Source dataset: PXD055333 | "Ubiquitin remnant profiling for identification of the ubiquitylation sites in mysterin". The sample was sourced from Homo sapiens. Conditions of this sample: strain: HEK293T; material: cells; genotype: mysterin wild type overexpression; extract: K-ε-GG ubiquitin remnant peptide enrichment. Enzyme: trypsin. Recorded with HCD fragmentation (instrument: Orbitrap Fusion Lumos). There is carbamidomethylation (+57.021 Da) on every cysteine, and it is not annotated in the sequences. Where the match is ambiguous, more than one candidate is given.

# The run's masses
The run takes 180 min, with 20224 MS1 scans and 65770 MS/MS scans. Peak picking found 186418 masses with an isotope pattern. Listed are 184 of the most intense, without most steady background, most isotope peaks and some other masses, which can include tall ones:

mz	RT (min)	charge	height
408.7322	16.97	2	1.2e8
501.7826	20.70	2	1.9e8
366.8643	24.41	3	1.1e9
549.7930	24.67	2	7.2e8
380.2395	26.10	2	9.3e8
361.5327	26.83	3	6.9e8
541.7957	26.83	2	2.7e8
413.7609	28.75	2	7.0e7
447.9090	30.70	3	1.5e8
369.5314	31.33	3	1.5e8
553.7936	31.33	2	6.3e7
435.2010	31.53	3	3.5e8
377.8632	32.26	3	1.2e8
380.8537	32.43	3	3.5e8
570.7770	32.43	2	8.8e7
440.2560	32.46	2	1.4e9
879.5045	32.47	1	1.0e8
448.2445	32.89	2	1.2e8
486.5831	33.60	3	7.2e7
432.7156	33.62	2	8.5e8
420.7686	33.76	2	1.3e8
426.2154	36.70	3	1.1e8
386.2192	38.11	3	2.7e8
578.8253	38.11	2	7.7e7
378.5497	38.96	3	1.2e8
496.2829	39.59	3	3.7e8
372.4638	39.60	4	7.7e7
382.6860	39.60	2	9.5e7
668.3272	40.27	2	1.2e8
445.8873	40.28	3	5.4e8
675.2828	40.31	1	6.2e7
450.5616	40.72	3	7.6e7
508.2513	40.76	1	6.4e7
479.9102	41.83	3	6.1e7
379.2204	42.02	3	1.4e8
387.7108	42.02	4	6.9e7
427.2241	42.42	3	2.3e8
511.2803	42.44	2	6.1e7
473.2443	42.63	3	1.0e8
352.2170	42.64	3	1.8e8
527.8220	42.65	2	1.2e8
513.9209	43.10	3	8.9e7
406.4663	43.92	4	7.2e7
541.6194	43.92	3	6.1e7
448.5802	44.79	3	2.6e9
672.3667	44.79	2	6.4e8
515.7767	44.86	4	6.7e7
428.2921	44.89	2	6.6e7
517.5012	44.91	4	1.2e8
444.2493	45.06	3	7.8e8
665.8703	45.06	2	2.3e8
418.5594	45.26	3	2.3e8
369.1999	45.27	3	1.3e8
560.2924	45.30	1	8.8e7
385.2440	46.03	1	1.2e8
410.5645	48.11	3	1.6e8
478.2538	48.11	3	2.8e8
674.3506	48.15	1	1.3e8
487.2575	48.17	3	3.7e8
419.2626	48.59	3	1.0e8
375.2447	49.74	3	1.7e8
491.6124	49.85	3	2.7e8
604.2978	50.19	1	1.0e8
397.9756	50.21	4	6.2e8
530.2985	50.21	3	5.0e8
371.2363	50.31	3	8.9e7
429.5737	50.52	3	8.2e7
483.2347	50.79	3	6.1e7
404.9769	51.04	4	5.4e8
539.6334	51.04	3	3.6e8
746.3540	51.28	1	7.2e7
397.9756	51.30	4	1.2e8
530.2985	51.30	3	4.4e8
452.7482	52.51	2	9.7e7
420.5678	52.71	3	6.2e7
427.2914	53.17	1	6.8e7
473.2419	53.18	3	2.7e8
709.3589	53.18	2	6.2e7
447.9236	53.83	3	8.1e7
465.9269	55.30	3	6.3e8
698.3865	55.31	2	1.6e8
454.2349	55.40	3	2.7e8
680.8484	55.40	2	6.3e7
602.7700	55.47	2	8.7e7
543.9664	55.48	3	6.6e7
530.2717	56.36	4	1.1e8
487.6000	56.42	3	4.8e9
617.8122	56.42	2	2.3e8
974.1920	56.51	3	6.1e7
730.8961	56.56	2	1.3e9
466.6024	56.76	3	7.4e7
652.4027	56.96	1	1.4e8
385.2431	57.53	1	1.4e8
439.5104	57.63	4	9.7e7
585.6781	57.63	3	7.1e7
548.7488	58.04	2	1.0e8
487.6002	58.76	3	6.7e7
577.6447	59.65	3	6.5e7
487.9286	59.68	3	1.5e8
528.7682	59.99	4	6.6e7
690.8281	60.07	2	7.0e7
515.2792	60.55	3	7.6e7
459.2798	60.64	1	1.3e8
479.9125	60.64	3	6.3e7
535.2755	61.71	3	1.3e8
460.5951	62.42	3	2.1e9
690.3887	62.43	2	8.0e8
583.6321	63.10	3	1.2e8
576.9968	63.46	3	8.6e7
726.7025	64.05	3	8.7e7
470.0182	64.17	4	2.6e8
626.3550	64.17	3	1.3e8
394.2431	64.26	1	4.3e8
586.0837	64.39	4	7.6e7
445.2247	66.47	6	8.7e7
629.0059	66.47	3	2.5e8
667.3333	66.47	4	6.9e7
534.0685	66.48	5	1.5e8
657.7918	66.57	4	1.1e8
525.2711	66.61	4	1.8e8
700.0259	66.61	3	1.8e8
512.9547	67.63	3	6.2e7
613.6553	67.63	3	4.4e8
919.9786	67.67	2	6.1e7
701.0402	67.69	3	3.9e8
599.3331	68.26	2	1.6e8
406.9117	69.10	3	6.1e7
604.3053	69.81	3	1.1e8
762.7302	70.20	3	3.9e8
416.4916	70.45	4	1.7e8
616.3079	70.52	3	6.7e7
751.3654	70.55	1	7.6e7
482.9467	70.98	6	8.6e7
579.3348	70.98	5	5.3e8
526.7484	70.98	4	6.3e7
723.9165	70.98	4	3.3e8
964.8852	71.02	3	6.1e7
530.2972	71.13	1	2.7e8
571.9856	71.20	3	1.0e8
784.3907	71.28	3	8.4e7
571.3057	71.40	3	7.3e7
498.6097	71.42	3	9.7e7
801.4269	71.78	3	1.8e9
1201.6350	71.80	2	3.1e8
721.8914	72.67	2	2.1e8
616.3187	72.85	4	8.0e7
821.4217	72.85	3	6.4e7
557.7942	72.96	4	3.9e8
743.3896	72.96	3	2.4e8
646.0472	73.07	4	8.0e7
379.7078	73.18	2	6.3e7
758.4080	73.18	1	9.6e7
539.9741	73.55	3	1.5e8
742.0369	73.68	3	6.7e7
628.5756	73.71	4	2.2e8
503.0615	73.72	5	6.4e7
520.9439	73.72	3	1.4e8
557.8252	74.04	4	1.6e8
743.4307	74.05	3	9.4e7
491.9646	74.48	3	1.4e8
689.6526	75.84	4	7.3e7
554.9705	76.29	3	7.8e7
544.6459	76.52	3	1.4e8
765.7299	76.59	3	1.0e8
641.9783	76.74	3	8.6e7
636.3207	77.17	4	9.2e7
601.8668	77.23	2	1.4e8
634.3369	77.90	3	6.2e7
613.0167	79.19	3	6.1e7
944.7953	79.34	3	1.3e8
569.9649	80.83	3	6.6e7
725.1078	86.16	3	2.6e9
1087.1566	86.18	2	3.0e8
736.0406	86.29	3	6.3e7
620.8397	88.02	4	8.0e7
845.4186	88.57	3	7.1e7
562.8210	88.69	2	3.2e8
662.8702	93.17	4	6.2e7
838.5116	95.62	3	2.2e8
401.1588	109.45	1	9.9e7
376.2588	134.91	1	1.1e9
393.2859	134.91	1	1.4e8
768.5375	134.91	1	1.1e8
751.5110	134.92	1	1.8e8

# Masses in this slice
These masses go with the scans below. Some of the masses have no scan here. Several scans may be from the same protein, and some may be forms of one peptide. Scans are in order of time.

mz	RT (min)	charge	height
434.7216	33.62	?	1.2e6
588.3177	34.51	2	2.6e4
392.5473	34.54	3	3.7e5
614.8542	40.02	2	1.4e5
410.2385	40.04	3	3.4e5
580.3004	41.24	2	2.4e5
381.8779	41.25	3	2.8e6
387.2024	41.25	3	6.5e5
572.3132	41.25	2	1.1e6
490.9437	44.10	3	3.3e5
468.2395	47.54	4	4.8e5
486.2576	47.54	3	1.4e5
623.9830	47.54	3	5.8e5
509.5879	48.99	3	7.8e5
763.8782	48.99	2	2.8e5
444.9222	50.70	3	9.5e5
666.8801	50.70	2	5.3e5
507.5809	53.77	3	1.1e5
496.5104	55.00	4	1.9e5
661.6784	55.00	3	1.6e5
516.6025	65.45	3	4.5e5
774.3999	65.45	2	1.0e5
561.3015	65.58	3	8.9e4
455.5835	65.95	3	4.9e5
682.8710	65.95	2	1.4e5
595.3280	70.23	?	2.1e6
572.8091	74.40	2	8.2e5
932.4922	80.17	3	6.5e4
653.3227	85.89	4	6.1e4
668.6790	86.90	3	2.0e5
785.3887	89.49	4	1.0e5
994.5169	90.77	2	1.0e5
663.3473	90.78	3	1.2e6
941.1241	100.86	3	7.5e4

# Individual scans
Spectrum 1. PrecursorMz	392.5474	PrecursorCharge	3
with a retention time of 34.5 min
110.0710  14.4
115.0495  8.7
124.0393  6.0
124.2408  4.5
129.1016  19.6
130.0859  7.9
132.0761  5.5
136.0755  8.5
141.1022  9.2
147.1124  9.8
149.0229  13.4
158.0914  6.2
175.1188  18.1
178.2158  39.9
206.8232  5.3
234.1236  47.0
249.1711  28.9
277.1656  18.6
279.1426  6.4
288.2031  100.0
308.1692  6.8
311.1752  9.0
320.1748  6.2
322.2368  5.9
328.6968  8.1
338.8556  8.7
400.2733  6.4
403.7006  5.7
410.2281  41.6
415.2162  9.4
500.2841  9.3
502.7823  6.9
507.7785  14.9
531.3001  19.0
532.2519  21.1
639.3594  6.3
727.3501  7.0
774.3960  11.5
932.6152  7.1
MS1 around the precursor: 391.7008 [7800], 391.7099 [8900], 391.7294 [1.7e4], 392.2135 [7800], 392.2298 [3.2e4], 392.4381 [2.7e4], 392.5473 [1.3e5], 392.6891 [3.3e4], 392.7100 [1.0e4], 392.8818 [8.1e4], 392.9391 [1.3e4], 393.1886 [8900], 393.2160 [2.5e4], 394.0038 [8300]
Proposed sequence: NK(gg)YRPDLR [99%]
Protein: Large ribosomal subunit protein eL28 (RPL28, P46779)
Identified fragments:
- 175.1188: y1 +R
- 288.2031: y2 +L
- 500.2841: y4 +PD
- 328.6968: y5^2+ +R
- 410.2281: y6^2+ +Y
- 531.3001: y7^2+ +K(gg)
- 158.0914: y1-NH3
- 639.3594: y5-NH3
- 532.2519: YRPD internal
- 136.0755: immonium Y

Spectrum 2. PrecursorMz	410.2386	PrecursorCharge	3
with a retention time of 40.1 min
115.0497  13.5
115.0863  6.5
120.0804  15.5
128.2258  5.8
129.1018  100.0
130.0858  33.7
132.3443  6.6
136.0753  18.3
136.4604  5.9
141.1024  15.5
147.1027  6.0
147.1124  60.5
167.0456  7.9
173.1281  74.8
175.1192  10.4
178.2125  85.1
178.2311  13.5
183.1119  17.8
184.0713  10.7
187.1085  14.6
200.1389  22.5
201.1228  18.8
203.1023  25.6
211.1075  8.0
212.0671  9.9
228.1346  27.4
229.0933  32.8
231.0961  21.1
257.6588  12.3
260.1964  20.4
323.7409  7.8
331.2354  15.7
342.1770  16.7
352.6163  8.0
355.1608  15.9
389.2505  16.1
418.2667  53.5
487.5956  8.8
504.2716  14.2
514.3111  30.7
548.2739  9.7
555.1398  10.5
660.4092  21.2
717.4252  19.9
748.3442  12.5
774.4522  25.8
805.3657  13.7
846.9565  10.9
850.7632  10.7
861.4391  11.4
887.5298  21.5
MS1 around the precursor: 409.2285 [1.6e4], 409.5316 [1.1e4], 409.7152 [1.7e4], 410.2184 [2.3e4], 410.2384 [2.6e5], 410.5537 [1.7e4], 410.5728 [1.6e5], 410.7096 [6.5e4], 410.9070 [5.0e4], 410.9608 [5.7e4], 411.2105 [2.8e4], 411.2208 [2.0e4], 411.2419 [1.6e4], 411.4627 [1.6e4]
Proposed sequence: INNLNK(gg)SALK [99%]
Protein: KIF-binding protein (KIFBP, Q96EK5)
Identified fragments:
- 147.1124: y1 +K
- 260.1964: y2 +L
- 331.2354: y3 +A
- 418.2667: y4 +S
- 660.4092: y5 +K(gg)
- 774.4522: y6 +N
- 887.5298: y7 +L
- 228.1346: b2 +IN
- 342.1770: b3 +N
- 129.1018: y1-H2O
- 130.0858: y1-NH3
- 201.1228: y4-NH3^2+
- 211.1075: b2-NH3
- 200.1389: a2

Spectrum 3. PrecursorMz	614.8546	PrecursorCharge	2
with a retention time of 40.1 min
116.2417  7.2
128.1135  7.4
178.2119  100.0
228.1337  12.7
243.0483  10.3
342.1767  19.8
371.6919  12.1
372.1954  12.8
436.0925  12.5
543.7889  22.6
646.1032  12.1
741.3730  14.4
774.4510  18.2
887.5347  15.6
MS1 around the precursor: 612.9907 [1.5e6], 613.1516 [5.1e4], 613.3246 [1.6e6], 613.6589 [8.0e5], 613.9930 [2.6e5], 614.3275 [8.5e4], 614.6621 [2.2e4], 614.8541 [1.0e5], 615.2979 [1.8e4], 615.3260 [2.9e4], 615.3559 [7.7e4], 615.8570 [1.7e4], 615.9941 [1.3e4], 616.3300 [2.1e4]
Same neutral mass as scan 2, at another charge and at about the same time. Shared peaks include that scan's b2, b3, y6 and y7.
Proposed sequence: INNLNK(gg)SALK [85%]; alternatively INNLNKSALK(gg) [5%]
The peaks do not settle the modification site.
Protein: KIF-binding protein (KIFBP, Q96EK5)
Identified fragments (best match):
- 774.4510: y6
- 887.5347: y7 +L
- 228.1337: b2 +IN
- 342.1767: b3 +N

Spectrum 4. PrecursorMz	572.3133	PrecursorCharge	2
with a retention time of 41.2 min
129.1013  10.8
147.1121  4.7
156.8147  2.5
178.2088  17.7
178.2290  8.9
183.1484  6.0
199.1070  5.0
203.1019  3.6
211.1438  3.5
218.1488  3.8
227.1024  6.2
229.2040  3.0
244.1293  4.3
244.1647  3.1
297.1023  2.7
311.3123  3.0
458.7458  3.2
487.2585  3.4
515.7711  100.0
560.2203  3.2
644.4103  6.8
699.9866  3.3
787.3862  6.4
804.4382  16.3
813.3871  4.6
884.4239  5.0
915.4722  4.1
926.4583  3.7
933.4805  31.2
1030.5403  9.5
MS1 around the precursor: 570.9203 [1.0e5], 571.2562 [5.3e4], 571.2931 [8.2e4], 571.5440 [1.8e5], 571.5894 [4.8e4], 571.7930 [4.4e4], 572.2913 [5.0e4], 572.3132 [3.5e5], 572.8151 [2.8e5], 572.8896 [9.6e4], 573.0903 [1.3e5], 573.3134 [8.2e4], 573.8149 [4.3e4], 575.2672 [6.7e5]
Proposed sequence: LPECAK(gg)LAK [99%]
Protein: 26S proteasome non-ATPase regulatory subunit 12 (PSMD12, O00232)
Identified fragments:
- 147.1121: y1 +K
- 218.1488: y2 +A
- 644.4103: y5 +AK(gg)L
- 804.4382: y6 +C
- 933.4805: y7 +E
- 1030.5403: y8 +P
- 515.7711: y8^2+
- 211.1438: b2 +LP
- 813.3871: b6
- 926.4583: b7 +L
- 129.1013: y1-H2O
- 915.4722: y7-H2O
- 183.1484: a2
- 199.1070: PE-CO internal
- 227.1024: PE internal

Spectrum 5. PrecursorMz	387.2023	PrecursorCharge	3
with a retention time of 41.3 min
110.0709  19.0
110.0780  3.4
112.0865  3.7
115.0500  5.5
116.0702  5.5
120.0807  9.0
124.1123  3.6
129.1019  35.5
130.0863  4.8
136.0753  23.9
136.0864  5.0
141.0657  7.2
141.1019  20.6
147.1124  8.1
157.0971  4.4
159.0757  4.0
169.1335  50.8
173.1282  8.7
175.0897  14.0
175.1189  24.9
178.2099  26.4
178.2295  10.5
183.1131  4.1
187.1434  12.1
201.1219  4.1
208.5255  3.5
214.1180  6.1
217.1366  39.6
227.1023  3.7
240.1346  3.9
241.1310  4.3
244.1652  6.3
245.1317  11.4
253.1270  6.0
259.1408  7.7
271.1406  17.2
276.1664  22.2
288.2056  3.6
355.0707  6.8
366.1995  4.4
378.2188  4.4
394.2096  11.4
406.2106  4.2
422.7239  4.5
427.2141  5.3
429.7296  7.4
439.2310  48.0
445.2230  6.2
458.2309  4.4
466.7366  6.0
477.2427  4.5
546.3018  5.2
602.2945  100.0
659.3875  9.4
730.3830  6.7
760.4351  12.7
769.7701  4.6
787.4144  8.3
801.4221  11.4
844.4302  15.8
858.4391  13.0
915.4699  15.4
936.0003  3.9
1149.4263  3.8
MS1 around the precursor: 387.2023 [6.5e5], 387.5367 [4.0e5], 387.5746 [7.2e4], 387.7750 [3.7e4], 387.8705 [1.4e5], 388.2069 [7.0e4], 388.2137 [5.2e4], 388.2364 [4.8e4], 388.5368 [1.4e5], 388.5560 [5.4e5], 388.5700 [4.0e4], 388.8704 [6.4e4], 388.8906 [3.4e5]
Proposed sequence: IMAK(gg)YYTR [99%]
Protein: 26S proteasome non-ATPase regulatory subunit 12 (PSMD12, O00232)
Identified fragments:
- 175.1189: y1 +R
- 276.1664: y2 +T
- 439.2310: y3 +Y
- 602.2945: y4 +Y
- 844.4302: y5 +K(gg)
- 422.7239: y5^2+
- 915.4699: y6 +A
- 458.2309: y6^2+
- 245.1317: b2 +IM
- 259.1408: y2-NH3
- 271.1406: b4-NH3^2+
- 217.1366: a2
- 406.2106: K(gg)Y internal
- 445.2230: MAK(gg) internal
- 477.2427: AK(gg)Y internal
- 112.0865: immonium R-NH3
- 136.0753: immonium Y

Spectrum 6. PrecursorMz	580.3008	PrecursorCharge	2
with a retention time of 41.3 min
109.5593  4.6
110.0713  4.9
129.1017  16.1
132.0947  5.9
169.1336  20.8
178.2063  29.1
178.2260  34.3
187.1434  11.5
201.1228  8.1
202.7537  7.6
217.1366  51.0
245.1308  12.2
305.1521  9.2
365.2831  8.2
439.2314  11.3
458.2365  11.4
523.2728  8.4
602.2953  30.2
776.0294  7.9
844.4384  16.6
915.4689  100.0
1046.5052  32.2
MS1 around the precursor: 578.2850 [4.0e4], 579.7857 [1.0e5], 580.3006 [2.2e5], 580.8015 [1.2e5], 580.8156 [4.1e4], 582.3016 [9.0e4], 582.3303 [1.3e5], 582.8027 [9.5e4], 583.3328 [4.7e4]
Same neutral mass as scan 5, at another charge and at about the same time. The peaks in common include scan 5's b2, y3, y4, y5, y6 and y6^2+.
Proposed sequence: IMAK(gg)YYTR [99%]
Protein: 26S proteasome non-ATPase regulatory subunit 12 (PSMD12, O00232)
Identified fragments:
- 439.2314: y3 +YTR
- 602.2953: y4 +Y
- 844.4384: y5 +K(gg)
- 915.4689: y6 +A
- 458.2365: y6^2+
- 1046.5052: y7 +M
- 245.1308: b2 +IM
- 217.1366: a2

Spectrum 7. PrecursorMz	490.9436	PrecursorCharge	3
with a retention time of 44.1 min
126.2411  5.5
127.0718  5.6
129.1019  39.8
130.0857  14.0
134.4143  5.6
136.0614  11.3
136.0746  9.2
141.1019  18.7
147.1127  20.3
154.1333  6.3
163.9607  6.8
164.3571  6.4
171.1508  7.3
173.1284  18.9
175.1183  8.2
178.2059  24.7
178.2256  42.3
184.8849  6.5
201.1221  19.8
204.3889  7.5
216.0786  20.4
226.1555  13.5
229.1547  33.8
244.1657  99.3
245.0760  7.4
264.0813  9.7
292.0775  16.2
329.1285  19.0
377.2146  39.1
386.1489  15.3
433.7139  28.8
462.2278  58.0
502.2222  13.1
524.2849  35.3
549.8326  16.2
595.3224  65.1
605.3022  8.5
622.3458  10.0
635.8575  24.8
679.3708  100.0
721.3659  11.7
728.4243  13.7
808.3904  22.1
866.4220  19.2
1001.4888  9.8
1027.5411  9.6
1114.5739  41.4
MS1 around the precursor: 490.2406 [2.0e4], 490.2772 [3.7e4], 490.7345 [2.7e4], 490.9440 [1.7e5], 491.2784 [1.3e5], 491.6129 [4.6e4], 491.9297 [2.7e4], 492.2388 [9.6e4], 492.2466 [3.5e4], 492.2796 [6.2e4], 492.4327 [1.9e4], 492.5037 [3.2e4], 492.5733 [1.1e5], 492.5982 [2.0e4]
Proposed sequence: ISGDK(gg)KLEEIPK [55%]; alternatively ISGDKK(gg)LEEIPK [45%]
The peaks do not settle the modification site.
Protein: 26S proteasome non-ATPase regulatory subunit 12 (PSMD12, O00232)
Identified fragments (best match):
- 147.1127: y1 +K
- 244.1657: y2 +P
- 728.4243: y6
- 549.8326: y8^2+ +K(gg)K
- 635.8575: y10^2+ +GD
- 679.3708: y11^2+ +S
- 201.1221: b2 +IS
- 1114.5739: b9
- 129.1019: y1-H2O
- 130.0857: y1-NH3
- 226.1555: y2-H2O
- 173.1284: a2
- 502.2222: SGDK(gg) internal

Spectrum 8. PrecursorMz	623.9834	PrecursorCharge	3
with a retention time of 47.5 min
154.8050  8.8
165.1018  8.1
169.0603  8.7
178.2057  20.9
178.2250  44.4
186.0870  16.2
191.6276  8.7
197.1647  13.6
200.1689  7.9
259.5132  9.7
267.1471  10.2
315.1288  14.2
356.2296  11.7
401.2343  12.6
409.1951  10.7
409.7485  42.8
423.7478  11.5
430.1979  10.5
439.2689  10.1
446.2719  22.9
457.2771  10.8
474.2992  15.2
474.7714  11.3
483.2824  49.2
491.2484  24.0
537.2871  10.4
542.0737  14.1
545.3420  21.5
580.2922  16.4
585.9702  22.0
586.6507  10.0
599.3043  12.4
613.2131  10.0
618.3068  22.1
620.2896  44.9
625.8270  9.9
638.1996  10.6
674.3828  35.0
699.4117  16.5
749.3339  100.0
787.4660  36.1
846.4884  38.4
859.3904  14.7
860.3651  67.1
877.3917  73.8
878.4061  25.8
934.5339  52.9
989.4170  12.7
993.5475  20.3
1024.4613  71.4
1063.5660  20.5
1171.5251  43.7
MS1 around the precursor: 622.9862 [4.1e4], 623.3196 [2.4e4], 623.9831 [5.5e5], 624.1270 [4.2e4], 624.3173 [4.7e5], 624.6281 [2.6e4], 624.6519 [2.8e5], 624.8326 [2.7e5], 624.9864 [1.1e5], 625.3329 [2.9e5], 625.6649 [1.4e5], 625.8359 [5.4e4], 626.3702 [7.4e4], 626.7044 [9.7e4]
Proposed sequence: KINTK(gg)FFQEENTEK [98%]
Protein: 26S proteasome non-ATPase regulatory subunit 12 (PSMD12, O00232)
Identified fragments:
- 491.2484: y4
- 620.2896: y5 +E
- 749.3339: y6 +E
- 877.3917: y7 +Q
- 1024.4613: y8 +F
- 1171.5251: y9 +F
- 356.2296: b3 +KIN
- 457.2771: b4 +T
- 699.4117: b5 +K(gg)
- 846.4884: b6 +F
- 423.7478: b6^2+
- 993.5475: b7 +F
- 625.8270: b9^2+ +QE
- 859.3904: y7-H2O
- 860.3651: y7-NH3
- 430.1979: y7-H2O^2+
- 439.2689: b4-H2O
- 618.3068: precursor-NH3^3+

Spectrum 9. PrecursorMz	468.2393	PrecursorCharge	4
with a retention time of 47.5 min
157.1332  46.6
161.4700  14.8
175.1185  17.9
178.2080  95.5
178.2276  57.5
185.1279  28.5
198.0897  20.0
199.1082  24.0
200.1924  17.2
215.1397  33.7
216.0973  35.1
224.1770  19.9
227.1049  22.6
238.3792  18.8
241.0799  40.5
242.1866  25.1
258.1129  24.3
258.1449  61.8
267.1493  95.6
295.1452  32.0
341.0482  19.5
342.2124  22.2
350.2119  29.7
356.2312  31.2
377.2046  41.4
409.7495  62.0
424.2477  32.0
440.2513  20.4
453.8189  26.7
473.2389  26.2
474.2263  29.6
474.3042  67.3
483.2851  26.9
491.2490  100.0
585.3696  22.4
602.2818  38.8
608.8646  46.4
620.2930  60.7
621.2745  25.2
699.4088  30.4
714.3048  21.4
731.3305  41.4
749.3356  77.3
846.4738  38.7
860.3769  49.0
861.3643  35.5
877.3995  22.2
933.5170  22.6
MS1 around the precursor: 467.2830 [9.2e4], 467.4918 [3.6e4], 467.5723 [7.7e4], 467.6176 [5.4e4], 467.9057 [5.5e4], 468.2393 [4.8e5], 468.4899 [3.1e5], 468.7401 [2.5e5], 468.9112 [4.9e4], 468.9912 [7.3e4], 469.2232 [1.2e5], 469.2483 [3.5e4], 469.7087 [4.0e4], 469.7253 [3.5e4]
Same neutral mass as scan 8, in a different charge state and at about the same time. Recurring here: that scan's b3, b5, b6, y4, y5, y6 and y7.
Proposed sequence: KINTK(gg)FFQEENTEK [95%]; alternatively K(gg)INTKFFQEENTEK [5%]
The peaks do not settle the modification site.
Protein: 26S proteasome non-ATPase regulatory subunit 12 (PSMD12, O00232)
Identified fragments (best match):
- 377.2046: y3 +TEK
- 491.2490: y4 +N
- 620.2930: y5 +E
- 749.3356: y6 +E
- 877.3995: y7 +Q
- 242.1866: b2 +KI
- 356.2312: b3 +N
- 699.4088: b5 +TK(gg)
- 350.2119: b5^2+
- 846.4738: b6 +F
- 258.1449: y2-H2O
- 473.2389: y4-H2O
- 474.2263: y4-NH3
- 602.2818: y5-H2O
- 731.3305: y6-H2O
- 860.3769: y7-NH3
- 224.1770: b2-H2O
- 440.2513: b4-NH3
- 198.0897: NT-H2O internal
- 216.0973: NT internal
- 267.1493: FF-CO internal
- 295.1452: FF internal

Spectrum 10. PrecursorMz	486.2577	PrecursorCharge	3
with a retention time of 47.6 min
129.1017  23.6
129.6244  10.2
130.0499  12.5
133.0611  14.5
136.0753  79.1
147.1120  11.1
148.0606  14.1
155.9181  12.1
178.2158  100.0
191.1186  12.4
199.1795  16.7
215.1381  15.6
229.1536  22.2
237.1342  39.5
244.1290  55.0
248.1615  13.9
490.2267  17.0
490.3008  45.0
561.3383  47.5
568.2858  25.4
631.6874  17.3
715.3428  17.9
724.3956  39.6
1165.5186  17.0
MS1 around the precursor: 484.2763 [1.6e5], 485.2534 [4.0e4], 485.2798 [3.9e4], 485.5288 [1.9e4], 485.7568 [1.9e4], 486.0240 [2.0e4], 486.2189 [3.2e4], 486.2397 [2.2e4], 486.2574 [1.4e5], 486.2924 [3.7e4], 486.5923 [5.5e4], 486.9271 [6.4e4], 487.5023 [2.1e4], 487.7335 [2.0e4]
Proposed sequence: HVFTTFYAK(gg)TK [99%]
Protein: Transmembrane protein 70, mitochondrial (TMEM70, Q9BUB7)
Identified fragments:
- 147.1120: y1 +K
- 248.1615: y2 +T
- 490.3008: y3 +K(gg)
- 561.3383: y4 +A
- 724.3956: y5 +Y
- 237.1342: b2 +HV
- 129.1017: y1-H2O
- 568.2858: b5-H2O
- 715.3428: b6-H2O
- 136.0753: immonium Y

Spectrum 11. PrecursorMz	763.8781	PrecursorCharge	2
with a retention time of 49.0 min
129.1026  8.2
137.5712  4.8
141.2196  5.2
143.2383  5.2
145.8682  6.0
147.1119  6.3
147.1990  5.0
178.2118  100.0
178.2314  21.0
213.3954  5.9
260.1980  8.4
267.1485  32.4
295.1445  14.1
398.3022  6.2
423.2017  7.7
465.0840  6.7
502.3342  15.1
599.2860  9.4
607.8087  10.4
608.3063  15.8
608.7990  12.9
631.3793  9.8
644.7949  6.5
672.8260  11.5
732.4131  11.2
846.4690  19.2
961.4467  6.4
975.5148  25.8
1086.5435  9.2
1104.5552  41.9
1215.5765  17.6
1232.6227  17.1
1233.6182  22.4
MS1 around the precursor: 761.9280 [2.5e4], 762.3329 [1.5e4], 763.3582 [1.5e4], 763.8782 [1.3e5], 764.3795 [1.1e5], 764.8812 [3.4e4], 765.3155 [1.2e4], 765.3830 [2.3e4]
Proposed sequence: FFQEENTEK(gg)LK [99%]
Protein: 26S proteasome non-ATPase regulatory subunit 12 (PSMD12, O00232)
Identified fragments:
- 147.1119: y1 +K
- 260.1980: y2 +L
- 502.3342: y3 +K(gg)
- 631.3793: y4 +E
- 732.4131: y5 +T
- 846.4690: y6 +N
- 975.5148: y7 +E
- 1104.5552: y8 +E
- 1232.6227: y9 +Q
- 295.1445: b2 +FF
- 423.2017: b3 +Q
- 129.1026: y1-H2O
- 1086.5435: y8-H2O
- 1215.5765: y9-NH3
- 607.8087: y9-H2O^2+
- 608.3063: y9-NH3^2+
- 267.1485: a2
- 1233.6182: y9 13C

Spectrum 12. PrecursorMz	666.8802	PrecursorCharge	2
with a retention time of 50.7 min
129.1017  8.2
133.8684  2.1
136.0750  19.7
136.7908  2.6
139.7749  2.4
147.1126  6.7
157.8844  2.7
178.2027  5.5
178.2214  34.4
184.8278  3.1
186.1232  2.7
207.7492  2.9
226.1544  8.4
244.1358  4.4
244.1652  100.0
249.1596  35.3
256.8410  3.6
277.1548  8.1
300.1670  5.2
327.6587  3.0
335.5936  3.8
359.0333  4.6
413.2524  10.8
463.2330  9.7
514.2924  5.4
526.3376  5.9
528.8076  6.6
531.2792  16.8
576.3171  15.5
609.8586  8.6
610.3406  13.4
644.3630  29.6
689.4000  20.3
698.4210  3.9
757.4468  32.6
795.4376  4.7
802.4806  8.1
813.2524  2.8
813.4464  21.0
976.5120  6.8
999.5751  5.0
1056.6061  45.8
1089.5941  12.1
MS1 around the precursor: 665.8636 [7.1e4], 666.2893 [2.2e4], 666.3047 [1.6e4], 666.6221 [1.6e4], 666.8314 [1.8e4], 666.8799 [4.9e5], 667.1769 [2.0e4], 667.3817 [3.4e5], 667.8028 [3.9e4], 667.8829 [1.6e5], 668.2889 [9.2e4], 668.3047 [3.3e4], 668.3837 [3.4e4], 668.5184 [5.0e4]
Proposed sequence: LYGK(gg)IITADPK [99%]
Protein: KIF-binding protein (KIFBP, Q96EK5)
Identified fragments:
- 147.1126: y1 +K
- 244.1652: y2 +P
- 531.2792: y5 +TAD
- 644.3630: y6 +I
- 757.4468: y7 +I
- 999.5751: y8 +K(gg)
- 1056.6061: y9 +G
- 528.8076: y9^2+
- 610.3406: y10^2+ +Y
- 277.1548: b2 +LY
- 576.3171: b4 +GK(gg)
- 689.4000: b5 +I
- 802.4806: b6 +I
- 1089.5941: b9 +TAD
- 129.1017: y1-H2O
- 226.1544: y2-H2O
- 249.1596: a2
- 300.1670: GK(gg) internal
- 413.2524: GK(gg)I internal
- 463.2330: YGK(gg) internal
- 526.3376: GK(gg)II internal
- 136.0750: immonium Y

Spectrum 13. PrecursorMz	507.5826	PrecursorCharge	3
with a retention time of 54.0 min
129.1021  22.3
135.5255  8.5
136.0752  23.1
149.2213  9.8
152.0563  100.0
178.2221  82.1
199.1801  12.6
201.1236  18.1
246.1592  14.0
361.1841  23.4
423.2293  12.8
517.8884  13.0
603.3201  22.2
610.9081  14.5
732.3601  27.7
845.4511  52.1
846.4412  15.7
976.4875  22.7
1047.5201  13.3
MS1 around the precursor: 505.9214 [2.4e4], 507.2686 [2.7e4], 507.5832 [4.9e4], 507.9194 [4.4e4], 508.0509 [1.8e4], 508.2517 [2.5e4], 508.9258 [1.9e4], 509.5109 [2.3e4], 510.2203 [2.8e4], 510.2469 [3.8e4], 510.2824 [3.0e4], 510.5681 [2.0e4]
Proposed sequence: GSEVTAMLEK(gg)GER [99%]
Protein: Tyrosine-protein kinase SYK (SYK, P43405)
Identified fragments:
- 361.1841: y3 +GER
- 603.3201: y4 +K(gg)
- 732.3601: y5 +E
- 845.4511: y6 +L
- 423.2293: y6^2+
- 976.4875: y7 +M
- 1047.5201: y8 +A

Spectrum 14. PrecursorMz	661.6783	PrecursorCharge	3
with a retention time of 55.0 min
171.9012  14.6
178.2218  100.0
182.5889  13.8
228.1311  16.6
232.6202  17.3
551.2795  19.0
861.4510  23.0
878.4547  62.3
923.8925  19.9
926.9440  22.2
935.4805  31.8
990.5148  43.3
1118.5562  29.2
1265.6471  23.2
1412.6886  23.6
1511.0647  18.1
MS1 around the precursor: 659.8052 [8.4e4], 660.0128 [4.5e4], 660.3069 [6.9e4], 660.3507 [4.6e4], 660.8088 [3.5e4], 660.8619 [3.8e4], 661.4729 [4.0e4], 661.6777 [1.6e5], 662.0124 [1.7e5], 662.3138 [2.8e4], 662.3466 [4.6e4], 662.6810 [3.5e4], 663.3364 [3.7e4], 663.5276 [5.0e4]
Proposed sequence: INTK(gg)FFQEENTEKLK [99%]
Protein: 26S proteasome non-ATPase regulatory subunit 12 (PSMD12, O00232)
Identified fragments:
- 861.4510: y7
- 990.5148: y8 +E
- 1118.5562: y9 +Q
- 1265.6471: y10 +F
- 1412.6886: y11 +F
- 878.4547: y13^2+ +TK(gg)
- 935.4805: y14^2+ +N
- 228.1311: b2 +IN
- 551.2795: y9-NH3^2+
- 926.9440: y14-NH3^2+

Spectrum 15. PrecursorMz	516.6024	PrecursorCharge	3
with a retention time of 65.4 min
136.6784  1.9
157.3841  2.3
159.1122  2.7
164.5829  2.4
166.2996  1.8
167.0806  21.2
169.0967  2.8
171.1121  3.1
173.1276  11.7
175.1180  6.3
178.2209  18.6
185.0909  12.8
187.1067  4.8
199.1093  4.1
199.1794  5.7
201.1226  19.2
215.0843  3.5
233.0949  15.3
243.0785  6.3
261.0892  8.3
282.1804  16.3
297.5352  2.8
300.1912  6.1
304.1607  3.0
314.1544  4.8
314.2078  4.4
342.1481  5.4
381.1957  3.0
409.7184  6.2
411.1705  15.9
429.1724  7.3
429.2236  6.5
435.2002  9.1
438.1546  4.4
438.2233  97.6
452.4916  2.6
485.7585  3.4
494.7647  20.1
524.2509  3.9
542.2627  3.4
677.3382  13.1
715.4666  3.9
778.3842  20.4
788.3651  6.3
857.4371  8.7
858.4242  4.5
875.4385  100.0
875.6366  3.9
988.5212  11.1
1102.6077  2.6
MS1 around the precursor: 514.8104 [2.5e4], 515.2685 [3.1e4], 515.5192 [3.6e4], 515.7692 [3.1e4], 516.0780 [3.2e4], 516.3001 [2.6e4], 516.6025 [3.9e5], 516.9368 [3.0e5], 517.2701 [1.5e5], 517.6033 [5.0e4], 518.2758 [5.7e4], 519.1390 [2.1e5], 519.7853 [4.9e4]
Proposed sequence: EMVSLLPTK(gg)MER [99%]
Protein: KIF-binding protein (KIFBP, Q96EK5)
Identified fragments:
- 175.1180: y1 +R
- 304.1607: y2 +E
- 435.2002: y3 +M
- 677.3382: y4 +K(gg)
- 778.3842: y5 +T
- 875.4385: y6 +P
- 438.2233: y6^2+
- 988.5212: y7 +L
- 494.7647: y7^2+
- 261.0892: b2 +EM
- 485.7585: y7-H2O^2+
- 243.0785: b2-H2O
- 342.1481: b3-H2O
- 542.2627: b5-H2O
- 233.0949: a2
- 159.1122: VS-CO internal
- 169.0967: VS-H2O internal
- 171.1121: PT-CO internal
- 173.1276: SL-CO internal
- 187.1067: VS internal
- 199.1093: PT internal
- 201.1226: SL internal
- 282.1804: VSL-H2O internal
- 300.1912: VSL internal
- 314.2078: SLL internal

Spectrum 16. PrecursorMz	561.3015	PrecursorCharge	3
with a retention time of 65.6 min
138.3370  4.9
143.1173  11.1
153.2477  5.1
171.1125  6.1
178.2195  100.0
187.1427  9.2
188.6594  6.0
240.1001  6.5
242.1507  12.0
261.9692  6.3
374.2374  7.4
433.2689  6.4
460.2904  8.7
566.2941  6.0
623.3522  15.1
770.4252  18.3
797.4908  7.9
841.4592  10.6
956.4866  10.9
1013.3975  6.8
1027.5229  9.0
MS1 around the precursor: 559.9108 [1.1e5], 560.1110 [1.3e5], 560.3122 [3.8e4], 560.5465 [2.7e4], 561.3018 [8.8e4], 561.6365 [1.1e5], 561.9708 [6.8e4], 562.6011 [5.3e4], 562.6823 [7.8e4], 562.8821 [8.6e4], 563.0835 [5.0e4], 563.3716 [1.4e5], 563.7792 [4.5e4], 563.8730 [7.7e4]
Proposed sequence: VAALQTAADAFYK(gg)AK [98%]
Protein: Vacuolar protein sorting-associated protein 16 homolog (VPS16, Q9H269)
Identified fragments:
- 460.2904: y3 +K(gg)AK
- 623.3522: y4 +Y
- 770.4252: y5 +F
- 841.4592: y6 +A
- 956.4866: y7 +D
- 1027.5229: y8 +A
- 171.1125: b2 +VA
- 242.1507: b3 +A
- 143.1173: a2

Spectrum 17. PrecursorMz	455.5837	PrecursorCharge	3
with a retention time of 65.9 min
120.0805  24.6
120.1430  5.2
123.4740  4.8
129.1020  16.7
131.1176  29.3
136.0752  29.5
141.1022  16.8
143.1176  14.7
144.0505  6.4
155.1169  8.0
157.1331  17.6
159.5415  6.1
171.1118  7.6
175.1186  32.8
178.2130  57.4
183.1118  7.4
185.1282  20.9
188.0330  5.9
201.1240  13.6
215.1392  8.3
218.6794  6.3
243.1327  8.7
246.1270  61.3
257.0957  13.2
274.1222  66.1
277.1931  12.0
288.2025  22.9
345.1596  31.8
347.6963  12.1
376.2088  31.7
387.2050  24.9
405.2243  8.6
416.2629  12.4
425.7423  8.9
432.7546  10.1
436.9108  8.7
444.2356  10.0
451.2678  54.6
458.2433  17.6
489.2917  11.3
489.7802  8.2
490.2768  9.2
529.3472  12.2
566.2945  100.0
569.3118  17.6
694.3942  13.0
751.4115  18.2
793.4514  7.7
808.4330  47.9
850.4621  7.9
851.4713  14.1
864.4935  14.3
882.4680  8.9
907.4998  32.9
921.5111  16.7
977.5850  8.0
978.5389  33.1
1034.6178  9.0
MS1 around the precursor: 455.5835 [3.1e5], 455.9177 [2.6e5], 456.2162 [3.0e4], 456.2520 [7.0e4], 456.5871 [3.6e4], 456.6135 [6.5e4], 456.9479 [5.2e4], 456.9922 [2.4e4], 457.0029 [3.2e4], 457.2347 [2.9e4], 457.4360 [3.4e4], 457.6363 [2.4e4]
Proposed sequence: LCLAVK(gg)DYIR [99%]
Protein: 26S proteasome non-ATPase regulatory subunit 12 (PSMD12, O00232)
Identified fragments:
- 175.1186: y1 +R
- 288.2025: y2 +I
- 451.2678: y3 +Y
- 566.2945: y4 +D
- 808.4330: y5 +K(gg)
- 907.4998: y6 +V
- 978.5389: y7 +A
- 274.1222: b2 +LC
- 387.2050: b3 +L
- 458.2433: b4 +A
- 246.1270: a2
- 143.1176: AV-CO internal
- 157.1331: LA-CO internal
- 171.1118: AV internal
- 185.1282: LA internal
- 345.1596: CLA internal
- 136.0752: immonium Y

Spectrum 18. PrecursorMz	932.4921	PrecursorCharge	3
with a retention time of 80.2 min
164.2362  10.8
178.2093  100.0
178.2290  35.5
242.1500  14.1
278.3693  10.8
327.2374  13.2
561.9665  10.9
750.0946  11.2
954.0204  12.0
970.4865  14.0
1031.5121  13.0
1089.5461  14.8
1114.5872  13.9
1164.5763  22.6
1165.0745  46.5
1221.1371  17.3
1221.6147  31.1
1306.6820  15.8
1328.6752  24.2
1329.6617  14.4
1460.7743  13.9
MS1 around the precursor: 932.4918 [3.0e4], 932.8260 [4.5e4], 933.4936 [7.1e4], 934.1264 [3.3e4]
Proposed sequence: LAGIINFQRPK(gg)DPNNLLNDWSQK [55%]
Protein: 26S proteasome non-ATPase regulatory subunit 12 (PSMD12, O00232), if the peptide is right
Identified fragments:
- 1328.6752: y11
- 1164.5763: y18^2+
- 1221.1371: y19^2+ +I
- 242.1500: b3 +LAG
- 1165.0745: y18^2+ 13C

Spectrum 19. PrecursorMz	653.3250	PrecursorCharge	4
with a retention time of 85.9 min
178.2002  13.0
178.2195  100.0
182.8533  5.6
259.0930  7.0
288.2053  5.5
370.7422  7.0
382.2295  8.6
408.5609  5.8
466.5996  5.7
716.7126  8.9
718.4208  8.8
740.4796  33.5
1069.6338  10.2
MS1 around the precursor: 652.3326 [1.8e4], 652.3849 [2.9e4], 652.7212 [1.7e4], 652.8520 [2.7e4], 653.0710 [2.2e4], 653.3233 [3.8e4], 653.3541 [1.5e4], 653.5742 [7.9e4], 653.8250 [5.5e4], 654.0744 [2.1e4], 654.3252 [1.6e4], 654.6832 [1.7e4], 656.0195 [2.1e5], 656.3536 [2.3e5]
Proposed sequence: MVQQCCTYVEEITDLPIK(gg)LR [60%]
Protein: 26S proteasome non-ATPase regulatory subunit 12 (PSMD12, O00232), if the peptide is right
Identified fragments:
- 288.2053: y2 +LR
- 740.4796: y5 +PIK(gg)
- 370.7422: y5^2+
- 1069.6338: y8 +TDL

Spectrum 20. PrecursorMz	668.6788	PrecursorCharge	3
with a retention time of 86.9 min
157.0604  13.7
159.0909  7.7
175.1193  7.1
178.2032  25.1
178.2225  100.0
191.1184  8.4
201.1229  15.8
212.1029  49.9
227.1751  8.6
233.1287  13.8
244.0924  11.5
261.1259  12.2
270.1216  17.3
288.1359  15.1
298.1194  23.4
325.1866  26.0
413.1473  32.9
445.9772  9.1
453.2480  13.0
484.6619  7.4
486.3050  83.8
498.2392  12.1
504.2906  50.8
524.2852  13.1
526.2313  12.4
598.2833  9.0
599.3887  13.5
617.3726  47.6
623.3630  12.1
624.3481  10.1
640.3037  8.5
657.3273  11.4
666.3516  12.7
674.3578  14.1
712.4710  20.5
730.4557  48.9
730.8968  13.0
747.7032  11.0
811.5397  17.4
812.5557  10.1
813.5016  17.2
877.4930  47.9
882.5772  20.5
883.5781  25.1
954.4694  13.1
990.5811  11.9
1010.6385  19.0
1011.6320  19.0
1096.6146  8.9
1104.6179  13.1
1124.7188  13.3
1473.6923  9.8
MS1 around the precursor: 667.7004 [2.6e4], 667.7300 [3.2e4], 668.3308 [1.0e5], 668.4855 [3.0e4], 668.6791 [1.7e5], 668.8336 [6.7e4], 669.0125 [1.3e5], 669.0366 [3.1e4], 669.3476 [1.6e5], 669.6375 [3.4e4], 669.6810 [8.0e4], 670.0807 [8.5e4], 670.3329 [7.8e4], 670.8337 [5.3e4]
Proposed sequence: EWDLLNENIM(ox)LLSK(gg)R [99%]
Protein: 26S proteasome non-ATPase regulatory subunit 12 (PSMD12, O00232)
Identified fragments:
- 175.1193: y1 +R
- 504.2906: y3 +SK(gg)
- 617.3726: y4 +L
- 730.4557: y5 +L
- 877.4930: y6 +M(ox)
- 990.5811: y7 +I
- 1104.6179: y8 +N
- 674.3578: y10^2+ +NE
- 730.8968: y11^2+ +L
- 657.3273: b5
- 298.1194: b2-H2O
- 413.1473: b3-H2O
- 526.2313: b4-H2O
- 288.1359: a2
- 159.0909: immonium W

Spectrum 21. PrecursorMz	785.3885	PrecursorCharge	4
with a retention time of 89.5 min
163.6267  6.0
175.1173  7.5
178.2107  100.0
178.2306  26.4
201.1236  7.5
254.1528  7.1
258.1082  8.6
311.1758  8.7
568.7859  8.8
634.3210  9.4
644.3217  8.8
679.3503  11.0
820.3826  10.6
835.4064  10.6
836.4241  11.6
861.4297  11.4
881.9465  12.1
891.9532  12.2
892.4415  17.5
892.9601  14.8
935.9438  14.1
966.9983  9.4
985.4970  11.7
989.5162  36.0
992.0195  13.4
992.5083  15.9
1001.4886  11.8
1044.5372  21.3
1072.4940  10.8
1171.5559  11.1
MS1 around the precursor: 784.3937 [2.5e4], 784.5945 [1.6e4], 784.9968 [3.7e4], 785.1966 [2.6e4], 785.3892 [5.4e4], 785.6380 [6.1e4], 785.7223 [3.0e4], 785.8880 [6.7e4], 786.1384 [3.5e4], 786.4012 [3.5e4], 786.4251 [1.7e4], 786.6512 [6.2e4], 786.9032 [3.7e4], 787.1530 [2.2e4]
Proposed sequence: EQNGDVK(gg)EAASILQELQVETYGSMEKK [90%]
Protein: 26S proteasome non-ATPase regulatory subunit 12 (PSMD12, O00232)
Identified fragments:
- 679.3503: y6
- 1072.4940: y9 +ETY
- 1171.5559: y10 +V
- 835.4064: y14^2+
- 891.9532: y15^2+ +L
- 992.0195: y17^2+ +SI
- 258.1082: b2 +EQ

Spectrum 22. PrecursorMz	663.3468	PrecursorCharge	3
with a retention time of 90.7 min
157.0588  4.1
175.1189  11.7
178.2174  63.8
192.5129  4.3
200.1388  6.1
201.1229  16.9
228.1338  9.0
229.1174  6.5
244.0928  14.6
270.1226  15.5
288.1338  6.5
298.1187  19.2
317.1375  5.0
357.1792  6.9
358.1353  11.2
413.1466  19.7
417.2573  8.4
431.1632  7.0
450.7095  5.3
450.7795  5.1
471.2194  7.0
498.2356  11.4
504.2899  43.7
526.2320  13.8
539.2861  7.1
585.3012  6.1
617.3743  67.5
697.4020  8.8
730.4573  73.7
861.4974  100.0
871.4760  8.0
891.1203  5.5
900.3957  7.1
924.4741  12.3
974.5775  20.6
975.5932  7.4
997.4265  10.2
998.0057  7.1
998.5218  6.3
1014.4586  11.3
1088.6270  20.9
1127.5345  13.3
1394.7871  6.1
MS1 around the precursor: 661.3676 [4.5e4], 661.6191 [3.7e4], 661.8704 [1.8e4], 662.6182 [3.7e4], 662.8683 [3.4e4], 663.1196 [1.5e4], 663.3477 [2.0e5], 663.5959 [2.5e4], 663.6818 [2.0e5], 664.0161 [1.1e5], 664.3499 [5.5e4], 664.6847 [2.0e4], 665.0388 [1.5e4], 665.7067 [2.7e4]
Relative to scan 20, this peptide measures about 16.00 Da lighter. Shared peaks include that scan's y1, y3, y4 and y5. Moved by the same mass: scan 20's y6 to 861.4974, y7 to 974.5775, y8 to 1088.6270.
Proposed sequence: EWDLLNENIMLLSK(gg)R [99%]
Protein: 26S proteasome non-ATPase regulatory subunit 12 (PSMD12, O00232)
Identified fragments:
- 175.1189: y1 +R
- 417.2573: y2 +K(gg)
- 504.2899: y3 +S
- 617.3743: y4 +L
- 730.4573: y5 +L
- 861.4974: y6 +M
- 974.5775: y7 +I
- 1088.6270: y8 +N
- 1014.4586: b8
- 1127.5345: b9 +I
- 298.1187: b2-H2O
- 413.1466: b3-H2O
- 526.2320: b4-H2O
- 997.4265: b8-NH3
- 288.1338: a2
- 200.1388: LN-CO internal
- 201.1229: LS internal
- 228.1338: LN internal
- 229.1174: DL internal
- 244.0928: NE internal
- 357.1792: LNE internal
- 358.1353: NEN internal
- 471.2194: LNEN internal

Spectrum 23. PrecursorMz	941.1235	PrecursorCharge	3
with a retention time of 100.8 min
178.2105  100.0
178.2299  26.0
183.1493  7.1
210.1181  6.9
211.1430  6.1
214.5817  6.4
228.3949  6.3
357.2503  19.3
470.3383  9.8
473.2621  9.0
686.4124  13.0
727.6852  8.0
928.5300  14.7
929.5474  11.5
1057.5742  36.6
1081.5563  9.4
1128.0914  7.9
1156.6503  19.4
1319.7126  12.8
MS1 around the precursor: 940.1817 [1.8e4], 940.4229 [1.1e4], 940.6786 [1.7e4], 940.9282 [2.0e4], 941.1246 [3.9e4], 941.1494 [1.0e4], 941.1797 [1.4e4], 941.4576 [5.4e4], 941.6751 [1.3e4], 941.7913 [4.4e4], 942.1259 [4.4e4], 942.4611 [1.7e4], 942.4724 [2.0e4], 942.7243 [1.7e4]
Proposed sequence: (pyro)-QAVAK(gg)MVQQCCTYVEEITDLPIK [90%]
Protein: 26S proteasome non-ATPase regulatory subunit 12 (PSMD12, O00232)
Identified fragments:
- 357.2503: y3 +PIK
- 470.3383: y4 +L
- 686.4124: y6 +TD
- 928.5300: y8 +EI
- 1057.5742: y9 +E
- 1156.6503: y10 +V
- 1319.7126: y11 +Y
- 1081.5563: b9
- 183.1493: LP-CO internal
- 211.1430: LP internal

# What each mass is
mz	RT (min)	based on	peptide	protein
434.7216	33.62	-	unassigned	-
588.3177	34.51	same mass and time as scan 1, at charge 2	NK(gg)YRPDLR	RPL28
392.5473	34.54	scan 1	NK(gg)YRPDLR	RPL28
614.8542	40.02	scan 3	INNLNK(gg)SALK (site uncertain)	KIFBP
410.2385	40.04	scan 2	INNLNK(gg)SALK	KIFBP
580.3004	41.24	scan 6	IMAK(gg)YYTR	PSMD12
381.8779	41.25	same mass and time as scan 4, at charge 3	LPECAK(gg)LAK	PSMD12
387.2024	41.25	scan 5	IMAK(gg)YYTR	PSMD12
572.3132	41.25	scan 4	LPECAK(gg)LAK	PSMD12
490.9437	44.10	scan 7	ISGDK(gg)KLEEIPK (site uncertain)	PSMD12
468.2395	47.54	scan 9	KINTK(gg)FFQEENTEK (site uncertain)	PSMD12
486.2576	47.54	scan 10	HVFTTFYAK(gg)TK	TMEM70
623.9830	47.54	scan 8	KINTK(gg)FFQEENTEK	PSMD12
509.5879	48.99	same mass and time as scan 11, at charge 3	FFQEENTEK(gg)LK	PSMD12
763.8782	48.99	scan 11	FFQEENTEK(gg)LK	PSMD12
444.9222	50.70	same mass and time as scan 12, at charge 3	LYGK(gg)IITADPK	KIFBP
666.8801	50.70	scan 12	LYGK(gg)IITADPK	KIFBP
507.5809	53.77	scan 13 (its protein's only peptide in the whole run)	GSEVTAMLEK(gg)GER	SYK (rests on one peptide)
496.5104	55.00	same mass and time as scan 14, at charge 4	INTK(gg)FFQEENTEKLK	PSMD12
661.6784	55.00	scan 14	INTK(gg)FFQEENTEKLK	PSMD12
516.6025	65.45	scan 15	EMVSLLPTK(gg)MER	KIFBP
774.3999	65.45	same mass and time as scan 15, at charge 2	EMVSLLPTK(gg)MER	KIFBP
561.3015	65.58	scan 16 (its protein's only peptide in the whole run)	VAALQTAADAFYK(gg)AK	VPS16 (rests on one peptide)
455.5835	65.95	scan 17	LCLAVK(gg)DYIR	PSMD12
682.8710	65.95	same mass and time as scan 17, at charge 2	LCLAVK(gg)DYIR	PSMD12
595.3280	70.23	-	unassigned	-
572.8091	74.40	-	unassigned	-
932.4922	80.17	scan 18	LAGIINFQRPK(gg)DPNNLLNDWSQK (uncertain)	PSMD12, if the peptide is right
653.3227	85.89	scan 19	MVQQCCTYVEEITDLPIK(gg)LR (uncertain)	PSMD12, if the peptide is right
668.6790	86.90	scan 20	EWDLLNENIM(ox)LLSK(gg)R	PSMD12
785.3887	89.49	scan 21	EQNGDVK(gg)EAASILQELQVETYGSMEKK	PSMD12
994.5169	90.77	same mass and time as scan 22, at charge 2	EWDLLNENIMLLSK(gg)R	PSMD12
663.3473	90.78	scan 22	EWDLLNENIMLLSK(gg)R	PSMD12
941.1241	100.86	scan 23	(pyro)-QAVAK(gg)MVQQCCTYVEEITDLPIK	PSMD12

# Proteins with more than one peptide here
- Scans 2, 3, 12 and 15: 3 peptides of KIF-binding protein (KIFBP, Q96EK5). These scans cover residues 506-515, 553-563 and 602-613 of its 621 residues.
- Scans 4, 5, 6, 7, 8, 9, 11, 14, 17, 20, 21, 22 and 23: 10 peptides of 26S proteasome non-ATPase regulatory subunit 12 (PSMD12, O00232). These scans cover residues 28-36, 79-93, 99-121, 154-180, 192-201, 208-223, 290-301 and 365-372 of its 456 residues. Scans 18 and 19 may belong here too.